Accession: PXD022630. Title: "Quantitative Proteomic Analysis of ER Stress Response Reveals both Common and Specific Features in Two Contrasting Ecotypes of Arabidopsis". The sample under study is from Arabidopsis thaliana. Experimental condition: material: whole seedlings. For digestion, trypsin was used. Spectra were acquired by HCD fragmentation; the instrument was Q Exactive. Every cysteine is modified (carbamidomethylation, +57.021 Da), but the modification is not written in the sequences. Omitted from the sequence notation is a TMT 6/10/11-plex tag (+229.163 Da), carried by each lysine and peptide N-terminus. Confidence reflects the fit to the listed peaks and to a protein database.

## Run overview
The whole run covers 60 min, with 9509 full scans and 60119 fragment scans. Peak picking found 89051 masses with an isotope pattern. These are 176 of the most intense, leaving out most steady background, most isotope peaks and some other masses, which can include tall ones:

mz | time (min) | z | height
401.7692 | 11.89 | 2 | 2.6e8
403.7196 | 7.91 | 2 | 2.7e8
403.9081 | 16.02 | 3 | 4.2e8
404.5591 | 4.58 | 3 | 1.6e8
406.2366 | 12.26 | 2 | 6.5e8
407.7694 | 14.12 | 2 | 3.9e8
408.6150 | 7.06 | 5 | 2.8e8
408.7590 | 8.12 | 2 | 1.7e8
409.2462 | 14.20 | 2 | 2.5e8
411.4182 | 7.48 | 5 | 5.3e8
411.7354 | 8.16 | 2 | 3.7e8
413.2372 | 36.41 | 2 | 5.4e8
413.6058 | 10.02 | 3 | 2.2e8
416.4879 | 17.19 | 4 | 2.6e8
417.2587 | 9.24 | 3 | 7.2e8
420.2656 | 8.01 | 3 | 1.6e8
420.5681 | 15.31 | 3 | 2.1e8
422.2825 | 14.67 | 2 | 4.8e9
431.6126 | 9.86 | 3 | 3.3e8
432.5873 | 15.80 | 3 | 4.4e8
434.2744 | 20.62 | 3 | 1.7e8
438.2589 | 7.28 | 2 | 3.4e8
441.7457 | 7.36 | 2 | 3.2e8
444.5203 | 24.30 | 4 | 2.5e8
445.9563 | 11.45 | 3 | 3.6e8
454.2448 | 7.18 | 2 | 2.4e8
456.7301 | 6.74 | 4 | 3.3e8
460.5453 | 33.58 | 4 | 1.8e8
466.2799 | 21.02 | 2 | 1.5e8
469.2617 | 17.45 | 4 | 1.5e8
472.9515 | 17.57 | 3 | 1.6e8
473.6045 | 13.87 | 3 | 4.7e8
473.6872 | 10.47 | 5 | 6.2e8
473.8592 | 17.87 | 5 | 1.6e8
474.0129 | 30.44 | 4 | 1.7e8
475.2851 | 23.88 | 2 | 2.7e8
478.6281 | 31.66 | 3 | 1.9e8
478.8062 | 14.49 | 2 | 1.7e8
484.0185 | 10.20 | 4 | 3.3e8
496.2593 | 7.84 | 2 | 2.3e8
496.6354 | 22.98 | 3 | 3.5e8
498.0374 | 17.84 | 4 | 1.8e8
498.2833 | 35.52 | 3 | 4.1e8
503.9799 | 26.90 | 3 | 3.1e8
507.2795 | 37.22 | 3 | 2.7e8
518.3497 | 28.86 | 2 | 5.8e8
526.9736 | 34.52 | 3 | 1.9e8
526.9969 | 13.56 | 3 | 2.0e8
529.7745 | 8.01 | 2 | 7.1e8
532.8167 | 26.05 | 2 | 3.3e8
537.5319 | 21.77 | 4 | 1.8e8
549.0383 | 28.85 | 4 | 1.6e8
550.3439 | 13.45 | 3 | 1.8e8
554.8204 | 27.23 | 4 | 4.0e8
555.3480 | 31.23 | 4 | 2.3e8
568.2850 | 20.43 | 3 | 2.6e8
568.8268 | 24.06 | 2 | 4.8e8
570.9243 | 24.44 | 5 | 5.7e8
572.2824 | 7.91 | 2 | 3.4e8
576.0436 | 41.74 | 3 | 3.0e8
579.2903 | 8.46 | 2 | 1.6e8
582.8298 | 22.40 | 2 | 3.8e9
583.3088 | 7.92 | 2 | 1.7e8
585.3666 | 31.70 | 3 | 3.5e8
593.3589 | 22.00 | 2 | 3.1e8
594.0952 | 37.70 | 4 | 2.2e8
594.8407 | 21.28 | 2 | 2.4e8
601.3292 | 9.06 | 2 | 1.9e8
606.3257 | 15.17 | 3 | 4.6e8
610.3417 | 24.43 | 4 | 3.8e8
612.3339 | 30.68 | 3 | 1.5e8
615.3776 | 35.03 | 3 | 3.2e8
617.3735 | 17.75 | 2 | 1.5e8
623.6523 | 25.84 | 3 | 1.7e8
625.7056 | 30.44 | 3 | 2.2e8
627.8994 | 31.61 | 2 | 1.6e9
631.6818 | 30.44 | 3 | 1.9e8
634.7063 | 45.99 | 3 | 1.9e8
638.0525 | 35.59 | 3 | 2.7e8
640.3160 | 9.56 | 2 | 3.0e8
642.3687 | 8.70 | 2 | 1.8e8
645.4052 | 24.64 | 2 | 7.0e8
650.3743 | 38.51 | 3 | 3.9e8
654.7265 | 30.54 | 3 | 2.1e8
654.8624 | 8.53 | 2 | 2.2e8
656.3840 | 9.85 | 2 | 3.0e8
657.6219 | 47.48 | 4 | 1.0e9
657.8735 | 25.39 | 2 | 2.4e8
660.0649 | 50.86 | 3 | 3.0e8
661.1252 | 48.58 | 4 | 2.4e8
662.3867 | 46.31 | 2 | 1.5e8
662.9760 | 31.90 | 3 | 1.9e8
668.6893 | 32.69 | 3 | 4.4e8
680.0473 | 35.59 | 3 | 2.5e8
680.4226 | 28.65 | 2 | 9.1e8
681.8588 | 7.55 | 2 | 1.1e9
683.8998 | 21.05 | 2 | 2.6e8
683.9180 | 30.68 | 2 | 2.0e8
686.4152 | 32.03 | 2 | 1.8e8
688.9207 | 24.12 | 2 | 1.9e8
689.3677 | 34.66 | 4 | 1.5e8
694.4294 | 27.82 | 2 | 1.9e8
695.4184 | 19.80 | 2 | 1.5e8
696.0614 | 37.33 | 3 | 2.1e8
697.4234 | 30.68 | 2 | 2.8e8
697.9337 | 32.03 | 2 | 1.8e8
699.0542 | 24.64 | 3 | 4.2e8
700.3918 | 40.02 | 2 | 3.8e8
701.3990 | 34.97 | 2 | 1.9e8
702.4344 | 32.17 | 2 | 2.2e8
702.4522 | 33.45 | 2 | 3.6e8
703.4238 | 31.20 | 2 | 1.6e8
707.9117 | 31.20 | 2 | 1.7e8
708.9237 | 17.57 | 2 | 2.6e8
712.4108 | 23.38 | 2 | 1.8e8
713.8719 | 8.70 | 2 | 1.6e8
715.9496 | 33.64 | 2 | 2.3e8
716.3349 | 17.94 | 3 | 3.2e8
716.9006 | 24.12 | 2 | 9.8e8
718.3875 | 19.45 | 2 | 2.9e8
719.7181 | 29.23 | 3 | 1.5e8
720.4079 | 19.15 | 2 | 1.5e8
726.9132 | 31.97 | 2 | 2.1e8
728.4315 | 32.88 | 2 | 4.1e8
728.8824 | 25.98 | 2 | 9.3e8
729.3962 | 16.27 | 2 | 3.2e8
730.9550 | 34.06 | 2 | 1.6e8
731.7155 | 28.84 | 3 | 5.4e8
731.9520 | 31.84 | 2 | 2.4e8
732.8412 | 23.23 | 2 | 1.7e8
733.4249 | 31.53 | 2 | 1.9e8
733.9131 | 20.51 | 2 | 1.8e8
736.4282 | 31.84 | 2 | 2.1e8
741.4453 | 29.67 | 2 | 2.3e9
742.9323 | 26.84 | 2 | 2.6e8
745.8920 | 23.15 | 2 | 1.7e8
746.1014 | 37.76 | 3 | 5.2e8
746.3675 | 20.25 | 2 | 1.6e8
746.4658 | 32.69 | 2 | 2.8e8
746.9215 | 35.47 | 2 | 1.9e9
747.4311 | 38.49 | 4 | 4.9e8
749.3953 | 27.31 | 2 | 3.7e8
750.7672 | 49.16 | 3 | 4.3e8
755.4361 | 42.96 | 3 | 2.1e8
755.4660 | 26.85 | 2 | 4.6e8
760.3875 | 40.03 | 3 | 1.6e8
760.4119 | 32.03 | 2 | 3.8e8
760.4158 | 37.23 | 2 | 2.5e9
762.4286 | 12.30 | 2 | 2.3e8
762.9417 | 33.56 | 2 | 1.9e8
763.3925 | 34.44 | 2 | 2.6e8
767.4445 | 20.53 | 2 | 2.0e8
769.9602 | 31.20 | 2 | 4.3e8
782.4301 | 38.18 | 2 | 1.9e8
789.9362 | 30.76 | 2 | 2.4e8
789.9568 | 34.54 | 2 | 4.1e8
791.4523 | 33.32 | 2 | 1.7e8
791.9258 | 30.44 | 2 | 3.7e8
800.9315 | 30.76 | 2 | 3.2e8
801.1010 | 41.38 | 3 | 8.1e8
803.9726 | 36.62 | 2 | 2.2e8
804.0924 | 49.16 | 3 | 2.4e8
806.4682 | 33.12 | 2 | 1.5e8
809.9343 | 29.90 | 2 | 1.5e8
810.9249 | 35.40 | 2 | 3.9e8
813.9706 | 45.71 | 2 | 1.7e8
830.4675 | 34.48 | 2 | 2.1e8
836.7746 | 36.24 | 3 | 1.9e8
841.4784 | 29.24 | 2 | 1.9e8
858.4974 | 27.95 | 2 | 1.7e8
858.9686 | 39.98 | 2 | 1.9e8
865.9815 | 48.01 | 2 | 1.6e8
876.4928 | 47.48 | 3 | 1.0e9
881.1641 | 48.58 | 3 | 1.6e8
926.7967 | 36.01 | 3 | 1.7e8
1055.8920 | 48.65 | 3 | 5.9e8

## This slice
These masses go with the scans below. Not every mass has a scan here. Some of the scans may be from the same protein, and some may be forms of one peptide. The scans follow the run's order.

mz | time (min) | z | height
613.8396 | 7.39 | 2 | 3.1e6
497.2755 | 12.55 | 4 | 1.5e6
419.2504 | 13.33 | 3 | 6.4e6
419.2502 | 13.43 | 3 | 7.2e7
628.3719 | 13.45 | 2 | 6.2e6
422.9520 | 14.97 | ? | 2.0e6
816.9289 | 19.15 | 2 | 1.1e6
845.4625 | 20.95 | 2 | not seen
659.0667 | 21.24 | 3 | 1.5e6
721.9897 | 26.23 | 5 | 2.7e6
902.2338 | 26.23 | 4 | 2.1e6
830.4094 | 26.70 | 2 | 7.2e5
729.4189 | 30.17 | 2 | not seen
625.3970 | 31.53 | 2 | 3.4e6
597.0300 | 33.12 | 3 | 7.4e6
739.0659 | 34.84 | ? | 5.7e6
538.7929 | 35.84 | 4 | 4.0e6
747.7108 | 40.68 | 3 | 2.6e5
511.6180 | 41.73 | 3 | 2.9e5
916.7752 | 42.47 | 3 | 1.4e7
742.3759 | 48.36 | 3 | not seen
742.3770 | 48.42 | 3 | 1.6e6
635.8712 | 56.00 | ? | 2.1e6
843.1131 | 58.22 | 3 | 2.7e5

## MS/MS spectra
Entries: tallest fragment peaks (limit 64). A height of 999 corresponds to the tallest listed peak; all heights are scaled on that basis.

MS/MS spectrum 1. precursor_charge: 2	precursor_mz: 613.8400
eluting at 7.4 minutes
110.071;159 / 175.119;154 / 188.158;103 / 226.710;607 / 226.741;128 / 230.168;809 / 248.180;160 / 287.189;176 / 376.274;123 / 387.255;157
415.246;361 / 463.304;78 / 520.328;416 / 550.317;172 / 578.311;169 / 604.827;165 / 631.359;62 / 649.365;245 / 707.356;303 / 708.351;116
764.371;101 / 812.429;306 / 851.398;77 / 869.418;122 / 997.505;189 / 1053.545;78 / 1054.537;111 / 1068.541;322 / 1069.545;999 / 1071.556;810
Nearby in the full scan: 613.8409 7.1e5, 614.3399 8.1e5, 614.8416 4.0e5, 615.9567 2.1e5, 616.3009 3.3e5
Candidate sequences:
  GQYEGSK [99%]
Annotation: 230.168 = tag ion, 287.189 = b1, 376.274 = y1, 387.255 = a2, 415.246 = b2, 463.304 = y2, 520.328 = y3, 550.317 = a3, 578.311 = b3, 604.827 = parent-H2O^2+, 631.359 = y4-H2O, 649.365 = y4, 707.356 = b4, 708.351 = b4 isotope, 764.371 = b5, 812.429 = y5, 851.398 = b6

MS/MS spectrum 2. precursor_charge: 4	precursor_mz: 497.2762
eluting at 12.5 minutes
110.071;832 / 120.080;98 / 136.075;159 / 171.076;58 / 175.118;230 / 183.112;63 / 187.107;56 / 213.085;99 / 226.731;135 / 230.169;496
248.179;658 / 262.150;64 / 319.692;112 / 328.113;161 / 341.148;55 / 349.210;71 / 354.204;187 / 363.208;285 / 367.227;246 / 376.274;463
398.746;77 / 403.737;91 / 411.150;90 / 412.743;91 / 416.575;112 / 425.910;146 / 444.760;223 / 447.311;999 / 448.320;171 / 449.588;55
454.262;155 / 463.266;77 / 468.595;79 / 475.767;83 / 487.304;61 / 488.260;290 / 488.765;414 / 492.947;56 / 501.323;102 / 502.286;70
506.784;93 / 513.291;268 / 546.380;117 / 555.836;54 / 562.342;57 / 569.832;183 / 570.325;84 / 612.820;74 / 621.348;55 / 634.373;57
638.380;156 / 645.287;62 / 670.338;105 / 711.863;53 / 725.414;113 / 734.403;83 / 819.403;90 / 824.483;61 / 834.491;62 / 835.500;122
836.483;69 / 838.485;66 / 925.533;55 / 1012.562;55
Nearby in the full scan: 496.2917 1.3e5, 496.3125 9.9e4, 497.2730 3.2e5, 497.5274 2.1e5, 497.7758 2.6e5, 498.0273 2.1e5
Candidate sequences:
  TIGHSVTSPDDTVAK [99%]
Annotation: 110.071 = H immonium, 187.107 = SV internal, 213.085 = PD internal, 230.169 = tag ion, 319.692 = b4^2+, 328.113 = PDD internal, 354.204 = b5-H2O^2+, 363.208 = b5^2+, 376.274 = y1, 403.737 = b6-H2O^2+, 412.743 = b6^2+, 447.311 = y2, 448.320 = y2 isotope, 454.262 = b7-H2O^2+, 463.266 = b7^2+, 501.323 = b3, 506.784 = b8^2+, 546.380 = y3, 612.820 = b10^2+, 638.380 = b4, 670.338 = b11^2+, 711.863 = b12-H2O^2+, 725.414 = b5, 824.483 = b6, 925.533 = b7, 1012.562 = b8

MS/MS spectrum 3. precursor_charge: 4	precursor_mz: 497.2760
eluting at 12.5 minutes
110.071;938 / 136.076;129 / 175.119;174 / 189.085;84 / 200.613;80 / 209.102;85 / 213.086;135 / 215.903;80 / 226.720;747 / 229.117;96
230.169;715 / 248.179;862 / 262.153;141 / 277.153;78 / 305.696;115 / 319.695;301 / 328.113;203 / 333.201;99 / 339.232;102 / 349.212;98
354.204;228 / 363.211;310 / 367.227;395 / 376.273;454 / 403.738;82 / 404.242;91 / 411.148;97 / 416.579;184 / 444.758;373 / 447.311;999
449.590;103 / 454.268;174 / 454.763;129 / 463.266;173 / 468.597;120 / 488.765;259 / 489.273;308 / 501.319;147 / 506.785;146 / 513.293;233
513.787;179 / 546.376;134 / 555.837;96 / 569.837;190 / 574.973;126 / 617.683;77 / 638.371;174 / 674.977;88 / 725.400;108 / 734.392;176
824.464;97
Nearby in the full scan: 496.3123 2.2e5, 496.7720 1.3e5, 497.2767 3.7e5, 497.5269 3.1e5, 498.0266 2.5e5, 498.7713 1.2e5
The same precursor as scan 2 and at about the same time. Shared peaks include that scan's b5, b5^2+, b6, b7^2+, b8^2+, y1, y2 and y3.
Candidate sequences:
  TIGHSVTSPDDTVAK [99%]
Annotation: 110.071 = H immonium, 230.169 = tag ion, 319.695 = b4^2+, 328.113 = PDD internal, 354.204 = b5-H2O^2+, 363.211 = b5^2+, 376.273 = y1, 403.738 = b6-H2O^2+, 447.311 = y2, 454.268 = b7-H2O^2+, 454.763 = b7-H2O^2+ isotope, 463.266 = b7^2+, 501.319 = b3, 506.785 = b8^2+, 546.376 = y3, 638.371 = b4, 725.400 = b5, 734.392 = y12-H2O^2+, 824.464 = b6

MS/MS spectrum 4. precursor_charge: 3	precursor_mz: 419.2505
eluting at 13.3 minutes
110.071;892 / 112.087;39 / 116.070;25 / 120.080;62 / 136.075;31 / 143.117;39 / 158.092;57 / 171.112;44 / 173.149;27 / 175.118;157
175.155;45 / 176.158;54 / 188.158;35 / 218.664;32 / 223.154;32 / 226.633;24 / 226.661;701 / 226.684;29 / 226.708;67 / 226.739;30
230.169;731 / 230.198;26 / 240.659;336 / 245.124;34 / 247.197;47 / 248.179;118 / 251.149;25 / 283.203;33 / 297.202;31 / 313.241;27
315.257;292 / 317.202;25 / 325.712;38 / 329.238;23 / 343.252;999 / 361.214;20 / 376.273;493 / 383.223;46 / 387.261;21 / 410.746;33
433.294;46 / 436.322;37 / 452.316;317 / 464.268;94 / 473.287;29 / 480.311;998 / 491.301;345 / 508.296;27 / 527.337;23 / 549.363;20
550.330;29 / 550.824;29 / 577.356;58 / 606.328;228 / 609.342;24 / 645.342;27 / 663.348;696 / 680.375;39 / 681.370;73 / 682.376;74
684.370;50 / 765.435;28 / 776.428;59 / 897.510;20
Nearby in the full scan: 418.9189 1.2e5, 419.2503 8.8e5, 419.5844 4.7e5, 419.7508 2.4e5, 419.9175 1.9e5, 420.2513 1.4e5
Candidate sequences:
  LHLGDDK [99%]
Annotation: 110.071 = H immonium, 143.117 = LG-CO internal, 171.112 = LG internal, 223.154 = HL-CO internal, 230.169 = tag ion, 240.659 = b2^2+, 251.149 = HL internal, 297.202 = b3^2+, 315.257 = a1, 325.712 = b4^2+, 343.252 = b1, 376.273 = y1, 383.223 = b5^2+, 452.316 = a2, 473.287 = y2-H2O, 480.311 = b2, 491.301 = y2, 606.328 = y3, 645.342 = y4-H2O, 663.348 = y4, 765.435 = b5, 776.428 = y5

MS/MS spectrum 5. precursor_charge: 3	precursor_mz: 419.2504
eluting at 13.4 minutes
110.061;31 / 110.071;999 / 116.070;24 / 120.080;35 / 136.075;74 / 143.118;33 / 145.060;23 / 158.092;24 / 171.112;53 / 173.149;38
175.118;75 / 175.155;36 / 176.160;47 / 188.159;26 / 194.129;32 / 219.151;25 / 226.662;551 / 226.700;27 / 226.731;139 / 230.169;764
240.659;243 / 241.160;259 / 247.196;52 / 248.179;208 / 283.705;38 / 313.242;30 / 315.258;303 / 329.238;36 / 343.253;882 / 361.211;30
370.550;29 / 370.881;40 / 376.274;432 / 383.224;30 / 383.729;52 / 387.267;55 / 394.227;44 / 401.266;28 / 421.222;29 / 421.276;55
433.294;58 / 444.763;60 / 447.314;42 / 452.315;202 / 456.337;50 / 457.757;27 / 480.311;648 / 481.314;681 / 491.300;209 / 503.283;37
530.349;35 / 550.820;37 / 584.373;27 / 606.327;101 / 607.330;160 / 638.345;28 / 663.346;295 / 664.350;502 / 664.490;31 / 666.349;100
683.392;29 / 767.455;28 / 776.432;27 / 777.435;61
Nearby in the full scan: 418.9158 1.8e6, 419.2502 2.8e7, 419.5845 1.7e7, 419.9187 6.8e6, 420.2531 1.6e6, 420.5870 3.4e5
Same precursor as scan 4 and at about the same time. Shared peaks include that scan's b2, b2^2+, b5^2+, y1, y2, y3, y4 and y5.
Candidate sequences:
  LHLGDDK [99%]
Annotation: 110.071 = H immonium, 143.118 = LG-CO internal, 171.112 = LG internal, 230.169 = tag ion, 240.659 = b2^2+, 315.258 = a1, 343.253 = b1, 376.274 = y1, 383.224 = b5^2+, 452.315 = a2, 480.311 = b2, 491.300 = y2, 606.327 = y3, 663.346 = y4, 776.432 = y5

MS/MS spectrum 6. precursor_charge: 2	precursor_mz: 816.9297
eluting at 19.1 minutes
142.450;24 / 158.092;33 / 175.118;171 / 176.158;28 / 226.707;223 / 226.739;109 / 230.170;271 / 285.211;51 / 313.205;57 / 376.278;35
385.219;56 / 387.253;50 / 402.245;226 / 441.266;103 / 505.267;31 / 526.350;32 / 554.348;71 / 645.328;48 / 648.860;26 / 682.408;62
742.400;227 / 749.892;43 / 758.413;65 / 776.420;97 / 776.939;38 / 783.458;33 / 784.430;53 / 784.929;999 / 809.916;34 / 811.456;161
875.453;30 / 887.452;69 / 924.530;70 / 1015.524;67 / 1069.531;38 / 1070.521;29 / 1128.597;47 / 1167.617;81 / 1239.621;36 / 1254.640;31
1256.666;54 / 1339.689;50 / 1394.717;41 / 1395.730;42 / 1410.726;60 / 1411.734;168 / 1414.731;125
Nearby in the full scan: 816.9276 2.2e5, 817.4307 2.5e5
Candidate sequences:
  M[Oxidation]QLQEIQDNIR [99%]
Annotation: 158.092 = y1-NH3, 175.118 = y1, 230.170 = tag ion, 385.219 = y3-NH3, 402.245 = y3, 441.266 = b2-CH4SO, 505.267 = b2, 554.348 = b3-CH4SO, 645.328 = y5, 682.408 = b4-CH4SO, 758.413 = y6, 784.929 = parent-CH4SO^2+, 811.456 = b5-CH4SO, 875.453 = b5, 887.452 = y7, 924.530 = b6-CH4SO, 1015.524 = y8, 1128.597 = y9, 1167.617 = b8-CH4SO, 1239.621 = y10-NH3, 1256.666 = y10

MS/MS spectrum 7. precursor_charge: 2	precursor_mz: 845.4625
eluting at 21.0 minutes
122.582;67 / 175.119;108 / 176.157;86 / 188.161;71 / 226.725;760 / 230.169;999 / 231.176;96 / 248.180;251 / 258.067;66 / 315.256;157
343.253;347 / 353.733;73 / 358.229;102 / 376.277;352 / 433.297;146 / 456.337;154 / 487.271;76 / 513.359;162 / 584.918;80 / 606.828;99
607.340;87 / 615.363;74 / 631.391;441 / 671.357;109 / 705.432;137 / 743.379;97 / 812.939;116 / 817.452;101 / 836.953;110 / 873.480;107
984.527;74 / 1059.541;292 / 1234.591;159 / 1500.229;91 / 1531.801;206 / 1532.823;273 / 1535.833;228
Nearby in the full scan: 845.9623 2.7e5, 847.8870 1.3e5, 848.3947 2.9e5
Candidate sequences:
  LLGACEGEPTGK [99%]
Annotation: 230.169 = tag ion, 231.176 = tag ion isotope, 315.256 = a1, 343.253 = b1, 376.277 = y1, 433.297 = y2, 456.337 = b2, 513.359 = b3, 631.391 = y4, 817.452 = y6, 836.953 = parent-NH3^2+, 873.480 = b6, 1059.541 = b8, 1234.591 = y10

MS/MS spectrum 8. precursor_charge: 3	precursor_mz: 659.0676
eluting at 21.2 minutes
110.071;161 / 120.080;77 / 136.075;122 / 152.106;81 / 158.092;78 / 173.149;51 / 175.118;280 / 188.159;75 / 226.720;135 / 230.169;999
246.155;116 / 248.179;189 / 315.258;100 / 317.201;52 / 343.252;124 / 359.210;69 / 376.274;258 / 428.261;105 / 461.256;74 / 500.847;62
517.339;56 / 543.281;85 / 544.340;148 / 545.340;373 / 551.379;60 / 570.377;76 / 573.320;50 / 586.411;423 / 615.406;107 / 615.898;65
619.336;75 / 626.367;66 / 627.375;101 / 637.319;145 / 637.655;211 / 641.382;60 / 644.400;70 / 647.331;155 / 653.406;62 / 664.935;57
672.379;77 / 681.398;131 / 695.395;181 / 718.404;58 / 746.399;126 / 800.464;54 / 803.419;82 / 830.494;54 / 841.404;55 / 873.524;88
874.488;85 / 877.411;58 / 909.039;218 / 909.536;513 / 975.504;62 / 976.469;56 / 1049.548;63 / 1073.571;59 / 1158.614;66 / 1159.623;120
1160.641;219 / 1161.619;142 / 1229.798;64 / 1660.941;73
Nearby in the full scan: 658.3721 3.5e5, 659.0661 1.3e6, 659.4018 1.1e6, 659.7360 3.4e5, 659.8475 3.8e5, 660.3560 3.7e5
Candidate sequences:
  SGSWVGATGKPLK [99%]
Annotation: 230.169 = tag ion, 317.201 = b1, 376.274 = y1, 461.256 = b3, 500.847 = y5^2+, 551.379 = y6^2+, 586.411 = y3, 615.406 = y8^2+, 615.898 = y8^2+ isotope, 619.336 = a4, 647.331 = b4, 664.935 = y9^2+, 695.395 = b10^2+, 718.404 = a5, 746.399 = b5, 800.464 = b12^2+, 803.419 = b6, 975.504 = b8, 1229.798 = y8

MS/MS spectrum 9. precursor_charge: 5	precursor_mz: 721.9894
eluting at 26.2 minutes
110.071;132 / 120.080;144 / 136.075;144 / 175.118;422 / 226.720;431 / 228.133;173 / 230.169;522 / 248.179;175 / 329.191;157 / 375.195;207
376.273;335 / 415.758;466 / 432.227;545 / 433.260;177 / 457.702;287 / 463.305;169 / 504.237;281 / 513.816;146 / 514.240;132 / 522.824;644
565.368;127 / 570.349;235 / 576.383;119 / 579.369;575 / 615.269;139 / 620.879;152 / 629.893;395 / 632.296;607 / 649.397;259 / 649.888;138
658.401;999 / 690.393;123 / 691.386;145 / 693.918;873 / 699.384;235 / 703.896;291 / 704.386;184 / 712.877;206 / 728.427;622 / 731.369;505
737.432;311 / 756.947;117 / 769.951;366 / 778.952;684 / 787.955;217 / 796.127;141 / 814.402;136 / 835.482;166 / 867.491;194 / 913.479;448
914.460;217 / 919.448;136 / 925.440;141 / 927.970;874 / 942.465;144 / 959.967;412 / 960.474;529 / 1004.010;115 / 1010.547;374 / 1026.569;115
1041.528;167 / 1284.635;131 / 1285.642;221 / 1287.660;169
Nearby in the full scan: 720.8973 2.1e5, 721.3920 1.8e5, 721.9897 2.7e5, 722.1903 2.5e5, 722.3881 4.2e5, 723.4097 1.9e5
Candidate sequences:
  KQDITITGASTLPKDEVDQM[Oxidation]VQEAER [99%]
Annotation: 175.118 = y1, 228.133 = VQ internal, 230.169 = tag ion, 375.195 = y3, 415.758 = b3^2+, 504.237 = y4, 513.816 = b5-H2O^2+, 522.824 = b5^2+, 570.349 = PKD internal, 579.369 = b6^2+, 615.269 = y5-NH3, 620.879 = b7-H2O^2+, 629.893 = b7^2+, 632.296 = y5, 649.397 = b8-H2O^2+, 649.888 = b8-NH3^2+, 658.401 = b8^2+, 693.918 = b9^2+, 699.384 = PKDE internal, 728.427 = b10-H2O^2+, 731.369 = y6, 737.432 = b10^2+, 778.952 = b11-H2O^2+, 787.955 = b11^2+, 796.127 = b16^3+, 814.402 = y7-CH4SO, 867.491 = b18^3+, 913.479 = PKDEVD internal, 927.970 = y14-CH4SO^2+, 942.465 = y8-CH4SO, 959.967 = y14^2+, 960.474 = y14^2+ isotope

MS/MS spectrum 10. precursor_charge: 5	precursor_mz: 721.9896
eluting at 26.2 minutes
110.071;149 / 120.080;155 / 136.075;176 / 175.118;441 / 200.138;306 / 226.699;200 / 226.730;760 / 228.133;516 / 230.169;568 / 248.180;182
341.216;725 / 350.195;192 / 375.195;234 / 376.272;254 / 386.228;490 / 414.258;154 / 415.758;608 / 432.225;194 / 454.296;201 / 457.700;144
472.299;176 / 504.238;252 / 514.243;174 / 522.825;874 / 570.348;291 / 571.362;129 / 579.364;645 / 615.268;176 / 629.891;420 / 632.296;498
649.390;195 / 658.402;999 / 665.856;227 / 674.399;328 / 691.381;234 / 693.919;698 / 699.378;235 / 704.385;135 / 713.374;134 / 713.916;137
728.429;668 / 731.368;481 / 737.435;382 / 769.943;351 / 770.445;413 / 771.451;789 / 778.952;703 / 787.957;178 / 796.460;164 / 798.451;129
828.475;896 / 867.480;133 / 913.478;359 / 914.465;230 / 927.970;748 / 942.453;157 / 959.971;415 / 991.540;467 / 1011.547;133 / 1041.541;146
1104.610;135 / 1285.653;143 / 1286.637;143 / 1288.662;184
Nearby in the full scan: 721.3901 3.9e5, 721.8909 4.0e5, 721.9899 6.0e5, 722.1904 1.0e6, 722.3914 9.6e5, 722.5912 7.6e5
The same precursor as scan 9 and at about the same time. Recurring here: that scan's b11^2+, b18^3+, y1, y3, y4, y5, y6 and y14^2+.
Candidate sequences:
  KQDITITGASTLPKDEVDQM[Oxidation]VQEAER [99%]
Annotation: 175.118 = y1, 200.138 = VQ-CO internal, 228.133 = VQ internal, 230.169 = tag ion, 375.195 = y3, 415.758 = b3^2+, 472.299 = b4^2+, 504.238 = y4, 522.825 = b5^2+, 570.348 = PKD internal, 579.364 = b6^2+, 615.268 = y5-NH3, 629.891 = b7^2+, 632.296 = y5, 649.390 = b8-H2O^2+, 658.402 = b8^2+, 693.919 = b9^2+, 699.378 = PKDE internal, 728.429 = b10-H2O^2+, 731.368 = y6, 737.435 = b10^2+, 778.952 = b11-H2O^2+, 787.957 = b11^2+, 798.451 = PKDEV internal, 867.480 = b18^3+, 913.478 = PKDEVD internal, 914.465 = PKDEVD internal isotope, 927.970 = y14-CH4SO^2+, 942.453 = y8-CH4SO, 959.971 = y14^2+

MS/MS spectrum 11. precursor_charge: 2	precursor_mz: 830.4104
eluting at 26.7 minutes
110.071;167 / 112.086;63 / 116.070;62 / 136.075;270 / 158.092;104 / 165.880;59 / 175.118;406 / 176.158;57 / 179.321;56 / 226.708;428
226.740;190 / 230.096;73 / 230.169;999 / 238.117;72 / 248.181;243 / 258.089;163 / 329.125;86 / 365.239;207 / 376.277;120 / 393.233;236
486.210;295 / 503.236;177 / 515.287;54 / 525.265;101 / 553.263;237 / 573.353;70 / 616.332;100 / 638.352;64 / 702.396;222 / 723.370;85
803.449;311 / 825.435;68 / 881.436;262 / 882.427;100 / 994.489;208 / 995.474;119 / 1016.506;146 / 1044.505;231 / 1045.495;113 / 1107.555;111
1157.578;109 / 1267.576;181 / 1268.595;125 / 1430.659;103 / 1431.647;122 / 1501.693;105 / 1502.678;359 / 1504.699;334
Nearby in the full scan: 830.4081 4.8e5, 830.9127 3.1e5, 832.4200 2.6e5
Candidate sequences:
  YCLGTGYLPCAR [99%]
Annotation: 112.086 = R-NH3 immonium, 136.075 = Y immonium, 158.092 = y1-NH3, 175.118 = y1, 230.169 = tag ion, 329.125 = PCA internal, 365.239 = a1, 393.233 = b1, 486.210 = y4-NH3, 503.236 = y4, 525.265 = a2, 553.263 = b2, 616.332 = y5, 638.352 = a3, 723.370 = b4, 881.436 = b6, 882.427 = b6 isotope, 994.489 = y9, 1016.506 = a7, 1044.505 = b7, 1045.495 = b7 isotope, 1107.555 = y10, 1157.578 = b8, 1267.576 = y11, 1268.595 = y11 isotope

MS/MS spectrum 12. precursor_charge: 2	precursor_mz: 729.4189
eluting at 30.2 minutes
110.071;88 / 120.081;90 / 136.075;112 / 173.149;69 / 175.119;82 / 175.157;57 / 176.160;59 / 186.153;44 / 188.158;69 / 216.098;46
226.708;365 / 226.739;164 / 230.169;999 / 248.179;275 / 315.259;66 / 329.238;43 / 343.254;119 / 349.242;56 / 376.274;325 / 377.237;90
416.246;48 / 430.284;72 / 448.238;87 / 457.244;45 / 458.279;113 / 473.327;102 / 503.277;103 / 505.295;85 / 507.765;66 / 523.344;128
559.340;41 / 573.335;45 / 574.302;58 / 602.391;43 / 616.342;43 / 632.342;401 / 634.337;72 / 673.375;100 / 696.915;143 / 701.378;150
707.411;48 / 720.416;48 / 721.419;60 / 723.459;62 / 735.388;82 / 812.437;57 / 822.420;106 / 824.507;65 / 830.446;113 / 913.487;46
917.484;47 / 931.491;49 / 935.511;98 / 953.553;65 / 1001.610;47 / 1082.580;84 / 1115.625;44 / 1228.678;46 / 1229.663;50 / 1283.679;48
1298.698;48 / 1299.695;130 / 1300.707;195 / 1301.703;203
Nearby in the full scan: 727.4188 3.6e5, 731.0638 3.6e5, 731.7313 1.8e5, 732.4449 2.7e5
Candidate sequences:
  FQETSIFK [99%]
Annotation: 120.081 = F immonium, 230.169 = tag ion, 349.242 = a1, 376.274 = y1, 377.237 = b1, 505.295 = b2, 523.344 = y2, 634.337 = b3, 720.416 = parent-H2O^2+, 723.459 = y4, 735.388 = b4, 822.420 = b5, 824.507 = y5, 917.484 = b6-H2O, 935.511 = b6, 953.553 = y6, 1082.580 = b7

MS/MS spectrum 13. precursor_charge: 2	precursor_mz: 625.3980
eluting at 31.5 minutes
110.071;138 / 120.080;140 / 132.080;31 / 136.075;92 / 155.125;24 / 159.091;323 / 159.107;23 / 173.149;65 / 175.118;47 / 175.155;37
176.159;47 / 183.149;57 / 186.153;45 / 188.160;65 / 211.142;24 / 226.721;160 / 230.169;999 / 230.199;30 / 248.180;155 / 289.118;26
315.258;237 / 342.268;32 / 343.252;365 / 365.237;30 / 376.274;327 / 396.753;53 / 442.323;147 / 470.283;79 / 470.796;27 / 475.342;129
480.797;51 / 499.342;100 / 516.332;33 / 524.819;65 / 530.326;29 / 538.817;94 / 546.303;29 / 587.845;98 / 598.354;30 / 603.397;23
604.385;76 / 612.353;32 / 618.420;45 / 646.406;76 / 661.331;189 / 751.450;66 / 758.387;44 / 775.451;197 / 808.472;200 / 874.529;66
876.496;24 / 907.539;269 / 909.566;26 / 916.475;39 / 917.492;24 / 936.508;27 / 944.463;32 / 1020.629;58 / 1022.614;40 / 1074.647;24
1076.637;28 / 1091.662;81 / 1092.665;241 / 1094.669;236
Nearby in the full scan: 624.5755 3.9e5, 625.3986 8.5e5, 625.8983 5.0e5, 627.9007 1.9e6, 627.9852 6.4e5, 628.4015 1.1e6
Candidate sequences:
  IVGFEVK [99%]
Annotation: 120.080 = F immonium, 230.169 = tag ion, 315.258 = a1, 343.252 = b1, 376.274 = y1, 442.323 = b2, 475.342 = y2, 499.342 = b3, 604.385 = y3, 618.420 = a4, 646.406 = b4, 751.450 = y4, 775.451 = b5, 808.472 = y5, 907.539 = y6

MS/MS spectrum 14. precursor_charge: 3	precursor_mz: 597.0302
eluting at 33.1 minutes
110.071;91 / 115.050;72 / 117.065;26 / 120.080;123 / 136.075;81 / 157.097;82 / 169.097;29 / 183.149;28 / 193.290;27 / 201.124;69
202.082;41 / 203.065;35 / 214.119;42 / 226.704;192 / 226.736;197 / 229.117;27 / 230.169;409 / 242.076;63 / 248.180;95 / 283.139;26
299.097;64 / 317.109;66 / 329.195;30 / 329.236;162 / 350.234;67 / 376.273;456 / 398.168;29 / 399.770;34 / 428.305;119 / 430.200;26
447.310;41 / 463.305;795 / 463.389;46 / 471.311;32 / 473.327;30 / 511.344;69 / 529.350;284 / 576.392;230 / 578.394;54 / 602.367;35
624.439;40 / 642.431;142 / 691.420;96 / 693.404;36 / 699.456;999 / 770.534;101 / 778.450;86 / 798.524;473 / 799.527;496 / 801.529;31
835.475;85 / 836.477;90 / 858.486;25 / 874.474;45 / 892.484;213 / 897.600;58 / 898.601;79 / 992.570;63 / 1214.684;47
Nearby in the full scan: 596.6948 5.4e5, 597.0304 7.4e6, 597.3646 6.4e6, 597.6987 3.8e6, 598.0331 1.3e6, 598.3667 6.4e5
Candidate sequences:
  VVTIGVVGGSDLSK [99%]
Annotation: 115.050 = GG internal, 157.097 = GV internal, 201.124 = VT internal, 202.082 = GGS internal, 203.065 = SD internal, 214.119 = VGG internal, 229.117 = DL internal, 230.169 = tag ion, 317.109 = GGSD internal, 329.236 = b1, 376.273 = y1, 428.305 = b2, 463.305 = y2, 511.344 = b3-H2O, 529.350 = b3, 576.392 = y3, 624.439 = b4-H2O, 642.431 = b4, 691.420 = y4, 699.456 = b5, 770.534 = a6, 778.450 = y5, 798.524 = b6, 835.475 = y6, 836.477 = y6 isotope, 874.474 = y7-H2O, 892.484 = y7, 897.600 = b7

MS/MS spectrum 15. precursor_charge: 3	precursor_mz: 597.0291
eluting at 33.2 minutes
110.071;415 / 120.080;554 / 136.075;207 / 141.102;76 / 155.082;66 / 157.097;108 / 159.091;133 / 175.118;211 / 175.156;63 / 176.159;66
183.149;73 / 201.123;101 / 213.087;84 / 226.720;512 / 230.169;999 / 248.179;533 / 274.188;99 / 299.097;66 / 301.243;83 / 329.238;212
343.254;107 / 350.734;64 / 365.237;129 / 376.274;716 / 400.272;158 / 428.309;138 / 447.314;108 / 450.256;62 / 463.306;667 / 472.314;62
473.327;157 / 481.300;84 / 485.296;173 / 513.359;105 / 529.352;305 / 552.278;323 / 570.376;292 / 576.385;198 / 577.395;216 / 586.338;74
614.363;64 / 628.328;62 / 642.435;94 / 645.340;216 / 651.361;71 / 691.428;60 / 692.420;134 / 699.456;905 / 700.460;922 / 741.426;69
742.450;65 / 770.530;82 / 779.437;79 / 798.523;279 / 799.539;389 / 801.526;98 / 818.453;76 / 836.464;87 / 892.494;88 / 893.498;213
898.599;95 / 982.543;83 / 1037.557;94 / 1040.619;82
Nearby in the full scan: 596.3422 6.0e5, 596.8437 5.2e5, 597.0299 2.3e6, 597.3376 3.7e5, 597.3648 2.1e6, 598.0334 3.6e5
The same precursor as scan 14 and at about the same time. The peaks in common include that scan's b4, b5, b6, y1, y2, y3, y4 and y7.
Candidate sequences:
  VVTIGVVGGSDLSK [99%]
Annotation: 230.169 = tag ion, 301.243 = a1, 329.238 = b1, 376.274 = y1, 428.309 = b2, 463.306 = y2, 529.352 = b3, 576.385 = y3, 642.435 = b4, 691.428 = y4, 699.456 = b5, 770.530 = a6, 798.523 = b6, 818.453 = y6-NH3, 892.494 = y7

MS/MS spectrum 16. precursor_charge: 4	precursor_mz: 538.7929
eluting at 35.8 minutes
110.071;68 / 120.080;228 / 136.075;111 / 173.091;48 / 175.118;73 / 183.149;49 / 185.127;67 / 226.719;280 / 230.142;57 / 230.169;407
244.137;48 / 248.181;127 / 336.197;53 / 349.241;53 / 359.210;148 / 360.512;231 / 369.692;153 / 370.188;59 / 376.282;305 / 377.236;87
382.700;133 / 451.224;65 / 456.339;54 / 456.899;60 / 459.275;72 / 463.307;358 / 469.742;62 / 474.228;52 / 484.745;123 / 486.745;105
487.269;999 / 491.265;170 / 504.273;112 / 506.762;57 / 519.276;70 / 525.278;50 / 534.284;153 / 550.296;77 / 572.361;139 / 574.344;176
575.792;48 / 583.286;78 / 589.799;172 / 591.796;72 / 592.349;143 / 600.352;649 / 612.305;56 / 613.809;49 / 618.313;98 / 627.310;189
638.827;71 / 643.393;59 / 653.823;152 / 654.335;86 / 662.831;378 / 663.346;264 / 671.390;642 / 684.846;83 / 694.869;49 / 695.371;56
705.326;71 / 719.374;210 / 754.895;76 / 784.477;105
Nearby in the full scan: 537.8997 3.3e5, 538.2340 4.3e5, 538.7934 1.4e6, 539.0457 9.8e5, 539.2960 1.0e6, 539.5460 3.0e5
Candidate sequences: no peptide assigned

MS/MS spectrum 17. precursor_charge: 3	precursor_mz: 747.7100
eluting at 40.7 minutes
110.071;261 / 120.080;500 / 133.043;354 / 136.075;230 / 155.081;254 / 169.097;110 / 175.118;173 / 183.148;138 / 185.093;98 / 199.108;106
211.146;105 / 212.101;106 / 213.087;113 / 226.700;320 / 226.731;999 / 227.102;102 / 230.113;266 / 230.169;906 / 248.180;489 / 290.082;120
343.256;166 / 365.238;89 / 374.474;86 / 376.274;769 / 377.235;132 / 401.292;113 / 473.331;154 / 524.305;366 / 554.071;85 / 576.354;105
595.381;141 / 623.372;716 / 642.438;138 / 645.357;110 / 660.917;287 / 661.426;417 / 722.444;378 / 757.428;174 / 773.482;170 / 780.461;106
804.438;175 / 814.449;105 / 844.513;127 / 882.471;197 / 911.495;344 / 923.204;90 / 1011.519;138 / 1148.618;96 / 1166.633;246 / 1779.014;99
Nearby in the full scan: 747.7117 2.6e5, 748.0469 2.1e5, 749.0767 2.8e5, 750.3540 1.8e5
Candidate sequences:
  FFVVCEPGTPNM[Oxidation]ESLLR [99%]
Annotation: 120.080 = F immonium, 133.043 = C(cam) immonium, 175.118 = y1, 230.169 = tag ion, 377.235 = b1, 401.292 = y3, 524.305 = b2, 595.381 = a3, 623.372 = b3, 722.444 = b4, 814.449 = y7-CH4SO, 882.471 = b5, 911.495 = y8-CH4SO, 1011.519 = b6

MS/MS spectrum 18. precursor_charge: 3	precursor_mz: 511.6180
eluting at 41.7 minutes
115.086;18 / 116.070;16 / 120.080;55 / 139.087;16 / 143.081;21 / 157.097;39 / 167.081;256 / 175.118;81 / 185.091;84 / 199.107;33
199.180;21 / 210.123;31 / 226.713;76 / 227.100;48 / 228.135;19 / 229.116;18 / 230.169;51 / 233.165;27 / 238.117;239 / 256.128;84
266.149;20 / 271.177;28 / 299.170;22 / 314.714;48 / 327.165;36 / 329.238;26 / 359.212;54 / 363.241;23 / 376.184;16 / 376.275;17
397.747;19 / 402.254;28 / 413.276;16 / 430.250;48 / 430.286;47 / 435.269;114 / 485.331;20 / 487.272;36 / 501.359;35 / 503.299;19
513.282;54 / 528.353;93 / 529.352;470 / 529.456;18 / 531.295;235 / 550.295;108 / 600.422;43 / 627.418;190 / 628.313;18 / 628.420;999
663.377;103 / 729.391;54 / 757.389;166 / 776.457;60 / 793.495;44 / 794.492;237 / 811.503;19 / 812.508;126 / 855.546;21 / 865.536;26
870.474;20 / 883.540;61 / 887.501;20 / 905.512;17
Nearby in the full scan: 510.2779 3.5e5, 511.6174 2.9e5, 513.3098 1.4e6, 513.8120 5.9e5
Candidate sequences:
  EATPELLDFIR [99%]
Annotation: 120.080 = F immonium, 175.118 = y1, 230.169 = tag ion, 271.177 = y2-NH3, 359.212 = b1, 376.184 = LDF internal, 402.254 = a2, 430.250 = b2, 435.269 = y3, 503.299 = a3, 513.282 = b3-H2O, 531.295 = b3, 550.295 = y4, 663.377 = y5, 729.391 = a5, 757.389 = b5, 776.457 = y6, 870.474 = b6, 887.501 = y7-H2O, 905.512 = y7

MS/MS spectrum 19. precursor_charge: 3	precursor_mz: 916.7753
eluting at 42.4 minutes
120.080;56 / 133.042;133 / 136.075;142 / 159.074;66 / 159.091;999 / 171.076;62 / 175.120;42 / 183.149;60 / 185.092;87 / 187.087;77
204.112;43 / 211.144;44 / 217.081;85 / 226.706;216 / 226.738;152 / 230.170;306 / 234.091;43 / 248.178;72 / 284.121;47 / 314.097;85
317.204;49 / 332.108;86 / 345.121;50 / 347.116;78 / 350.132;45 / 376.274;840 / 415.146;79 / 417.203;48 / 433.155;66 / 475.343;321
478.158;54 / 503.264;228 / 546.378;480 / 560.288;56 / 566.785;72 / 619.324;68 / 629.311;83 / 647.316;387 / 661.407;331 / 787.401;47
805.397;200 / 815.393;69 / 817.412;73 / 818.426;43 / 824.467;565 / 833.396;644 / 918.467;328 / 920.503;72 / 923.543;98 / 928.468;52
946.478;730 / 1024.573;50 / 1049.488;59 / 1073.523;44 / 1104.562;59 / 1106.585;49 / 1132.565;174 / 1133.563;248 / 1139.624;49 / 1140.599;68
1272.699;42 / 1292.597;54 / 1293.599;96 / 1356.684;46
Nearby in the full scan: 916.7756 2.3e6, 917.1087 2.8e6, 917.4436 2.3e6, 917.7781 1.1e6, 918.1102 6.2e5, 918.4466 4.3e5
Candidate sequences:
  SADGSWLWCTTDDTVYDAVK [99%]
Annotation: 133.042 = C(cam) immonium, 136.075 = Y immonium, 159.091 = W immonium, 217.081 = TD internal, 230.170 = tag ion, 314.097 = TDD-H2O internal, 317.204 = b1, 332.108 = TDD internal, 347.116 = WC internal, 350.132 = YDA internal, 376.274 = y1, 433.155 = TTDD internal, 475.343 = y2, 478.158 = CTTD internal, 503.264 = b3, 546.378 = y3, 560.288 = b4, 619.324 = a5, 629.311 = b5-H2O, 647.316 = b5, 661.407 = y4, 805.397 = a6, 815.393 = b6-H2O, 824.467 = y5, 833.396 = b6, 923.543 = y6, 928.468 = b7-H2O, 946.478 = b7, 1024.573 = y7, 1104.562 = a8, 1132.565 = b8, 1139.624 = y8, 1292.597 = b9

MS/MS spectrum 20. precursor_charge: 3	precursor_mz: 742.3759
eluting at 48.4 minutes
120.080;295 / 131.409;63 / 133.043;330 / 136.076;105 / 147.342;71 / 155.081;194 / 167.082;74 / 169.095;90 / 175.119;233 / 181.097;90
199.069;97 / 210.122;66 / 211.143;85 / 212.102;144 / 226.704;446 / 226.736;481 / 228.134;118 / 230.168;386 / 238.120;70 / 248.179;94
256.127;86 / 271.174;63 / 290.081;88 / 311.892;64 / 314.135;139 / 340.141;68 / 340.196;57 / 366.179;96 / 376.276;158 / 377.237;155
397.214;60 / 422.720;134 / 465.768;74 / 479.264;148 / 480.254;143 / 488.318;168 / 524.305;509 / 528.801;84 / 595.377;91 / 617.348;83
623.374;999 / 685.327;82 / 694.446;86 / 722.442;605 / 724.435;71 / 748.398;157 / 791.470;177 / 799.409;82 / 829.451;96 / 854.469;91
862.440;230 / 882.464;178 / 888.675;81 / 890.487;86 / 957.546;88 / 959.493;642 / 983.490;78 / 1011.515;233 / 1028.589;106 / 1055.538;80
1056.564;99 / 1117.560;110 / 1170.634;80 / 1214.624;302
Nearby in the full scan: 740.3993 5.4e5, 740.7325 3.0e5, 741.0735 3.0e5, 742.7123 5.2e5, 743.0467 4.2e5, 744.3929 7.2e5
Compared with scan 17, this peptide measures about 16.00 Da lighter. The peaks in common include scan 17's b1, b2, b3, b4, b5, b6 and y1.
Candidate sequences:
  FFVVCEPGTPNMESLLR [99%]
Annotation: 120.080 = F immonium, 133.043 = C(cam) immonium, 155.081 = PG internal, 175.119 = y1, 212.102 = PN internal, 230.168 = tag ion, 238.120 = PGT-H2O internal, 256.127 = PGT internal, 271.174 = y2-NH3, 290.081 = CE internal, 377.237 = b1, 422.720 = y7-H2O^2+, 480.254 = y8^2+, 488.318 = y4, 524.305 = b2, 595.377 = a3, 623.374 = b3, 694.446 = a4, 722.442 = b4, 748.398 = y6, 854.469 = a5, 862.440 = y7, 882.464 = b5, 959.493 = y8, 1011.515 = b6, 1117.560 = y10, 1214.624 = y11

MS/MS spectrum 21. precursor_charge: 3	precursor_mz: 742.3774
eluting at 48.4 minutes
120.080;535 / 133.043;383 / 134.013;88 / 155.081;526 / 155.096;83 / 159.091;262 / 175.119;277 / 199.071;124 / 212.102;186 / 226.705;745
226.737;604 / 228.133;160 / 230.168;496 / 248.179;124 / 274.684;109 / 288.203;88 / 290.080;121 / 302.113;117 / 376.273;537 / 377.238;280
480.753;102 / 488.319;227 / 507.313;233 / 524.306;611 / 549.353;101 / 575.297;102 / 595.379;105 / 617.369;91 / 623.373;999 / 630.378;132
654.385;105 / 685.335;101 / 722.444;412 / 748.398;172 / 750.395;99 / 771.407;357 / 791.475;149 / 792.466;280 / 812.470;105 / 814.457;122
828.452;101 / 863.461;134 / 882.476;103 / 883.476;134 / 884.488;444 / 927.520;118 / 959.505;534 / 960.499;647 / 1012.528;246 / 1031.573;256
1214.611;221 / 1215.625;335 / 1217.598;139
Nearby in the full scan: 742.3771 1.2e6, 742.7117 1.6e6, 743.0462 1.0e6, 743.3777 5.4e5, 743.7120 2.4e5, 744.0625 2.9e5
The same precursor as scan 20 and at about the same time. Recurring here: scan 20's b3, b4, b5, y1, y4, y6, y8 and y11.
Candidate sequences:
  FFVVCEPGTPNMESLLR [99%]
Annotation: 120.080 = F immonium, 133.043 = C(cam) immonium, 175.119 = y1, 230.168 = tag ion, 288.203 = y2, 377.238 = b1, 488.319 = y4, 524.306 = b2, 595.379 = a3, 617.369 = y5, 623.373 = b3, 722.444 = b4, 748.398 = y6, 882.476 = b5, 959.505 = y8, 960.499 = y8 isotope, 1214.611 = y11

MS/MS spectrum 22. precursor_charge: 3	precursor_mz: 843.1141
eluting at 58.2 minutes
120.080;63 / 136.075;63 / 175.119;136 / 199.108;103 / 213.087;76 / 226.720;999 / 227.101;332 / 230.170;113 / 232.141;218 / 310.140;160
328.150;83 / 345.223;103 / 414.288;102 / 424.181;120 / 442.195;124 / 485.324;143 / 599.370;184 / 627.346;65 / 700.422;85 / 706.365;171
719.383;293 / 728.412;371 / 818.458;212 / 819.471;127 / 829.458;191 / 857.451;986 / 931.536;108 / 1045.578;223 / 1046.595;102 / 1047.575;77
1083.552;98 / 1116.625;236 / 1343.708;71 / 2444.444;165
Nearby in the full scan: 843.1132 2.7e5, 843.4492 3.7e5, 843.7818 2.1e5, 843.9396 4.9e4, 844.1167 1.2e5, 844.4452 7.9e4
Candidate sequences:
  ALANEEPETNLANLVCTILGR [99%]
Annotation: 175.119 = y1, 199.108 = EP-CO internal, 227.101 = EP internal, 230.170 = tag ion, 232.141 = y2, 310.140 = PET-H2O internal, 328.150 = PET internal, 345.223 = y3, 414.288 = b2, 442.195 = PETN internal, 485.324 = b3, 599.370 = b4, 700.422 = a5, 719.383 = y6, 728.412 = b5, 818.458 = y7, 819.471 = y7 isotope, 829.458 = a6, 857.451 = b6, 931.536 = y8, 1045.578 = y9, 1046.595 = y9 isotope, 1083.552 = b8, 1116.625 = y10

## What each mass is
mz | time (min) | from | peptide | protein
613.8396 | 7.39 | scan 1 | GQYEGSK | chorismate mutase (A0A7G2FDR8) (or a close relative)
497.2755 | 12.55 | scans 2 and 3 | TIGHSVTSPDDTVAK | PMM
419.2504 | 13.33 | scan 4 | LHLGDDK | PMM
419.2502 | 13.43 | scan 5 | LHLGDDK | PMM
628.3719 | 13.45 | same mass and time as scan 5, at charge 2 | LHLGDDK | PMM
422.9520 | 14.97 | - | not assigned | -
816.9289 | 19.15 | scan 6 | M[Oxidation]QLQEIQDNIR | hypothetical protein (A0A7G2FCP9) (or a close relative)
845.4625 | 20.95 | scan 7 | LLGACEGEPTGK | hypothetical protein (A0A7G2FCP9)
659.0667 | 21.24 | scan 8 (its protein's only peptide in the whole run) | SGSWVGATGKPLK | PGIC (rests on one peptide)
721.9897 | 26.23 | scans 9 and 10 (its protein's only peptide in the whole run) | KQDITITGASTLPKDEVDQM[Oxidation]VQEAER | HSP70-6 (rests on one peptide)
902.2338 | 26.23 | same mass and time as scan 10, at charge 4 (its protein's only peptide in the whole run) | KQDITITGASTLPKDEVDQM[Oxidation]VQEAER | HSP70-6 (rests on one peptide)
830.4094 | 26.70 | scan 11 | YCLGTGYLPCAR | hypothetical protein (A0A7G2FCP9)
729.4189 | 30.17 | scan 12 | FQETSIFK | hypothetical protein (A0A7G2FCP9)
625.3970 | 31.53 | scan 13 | IVGFEVK | chorismate mutase (A0A7G2FDR8) (or a close relative)
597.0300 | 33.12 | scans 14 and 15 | VVTIGVVGGSDLSK | PMM
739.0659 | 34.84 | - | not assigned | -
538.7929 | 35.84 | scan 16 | not assigned | -
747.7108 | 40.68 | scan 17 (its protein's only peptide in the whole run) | FFVVCEPGTPNM[Oxidation]ESLLR | Trafficking protein particle complex subunit (A0A178URB8) (rests on one peptide)
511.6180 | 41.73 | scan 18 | EATPELLDFIR | PMM
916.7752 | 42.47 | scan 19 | SADGSWLWCTTDDTVYDAVK | chorismate mutase (A0A7G2FDR8)
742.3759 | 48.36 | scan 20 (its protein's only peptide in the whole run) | FFVVCEPGTPNMESLLR | Trafficking protein particle complex subunit (A0A178URB8) (rests on one peptide)
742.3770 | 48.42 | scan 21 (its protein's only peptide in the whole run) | FFVVCEPGTPNMESLLR | Trafficking protein particle complex subunit (A0A178URB8) (rests on one peptide)
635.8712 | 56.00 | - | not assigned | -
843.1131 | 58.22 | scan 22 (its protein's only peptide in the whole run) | ALANEEPETNLANLVCTILGR | FTA (rests on one peptide)

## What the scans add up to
- Scans 1, 13 and 19: 3 peptides of chorismate mutase (AT9943_LOCUS18837, A0A7G2FDR8). These scans cover residues 347-366, 656-662 and 689-695 of its 1133 residues. 2 of the peptides could also come from a close relative.
- Scans 2, 3, 4, 5, 14, 15 and 18: 4 peptides of Phosphomannomutase (PMM, O80840). These scans cover residues 24-34, 39-52, 90-96 and 225-239 of its 246 residues.
- Scans 6, 7, 11 and 12: 4 peptides of hypothetical protein (AT9943_LOCUS18455, A0A7G2FCP9). These scans cover residues 185-192, 270-281, 453-463 and 608-619 of its 683 residues. 1 of the peptides could also come from a close relative.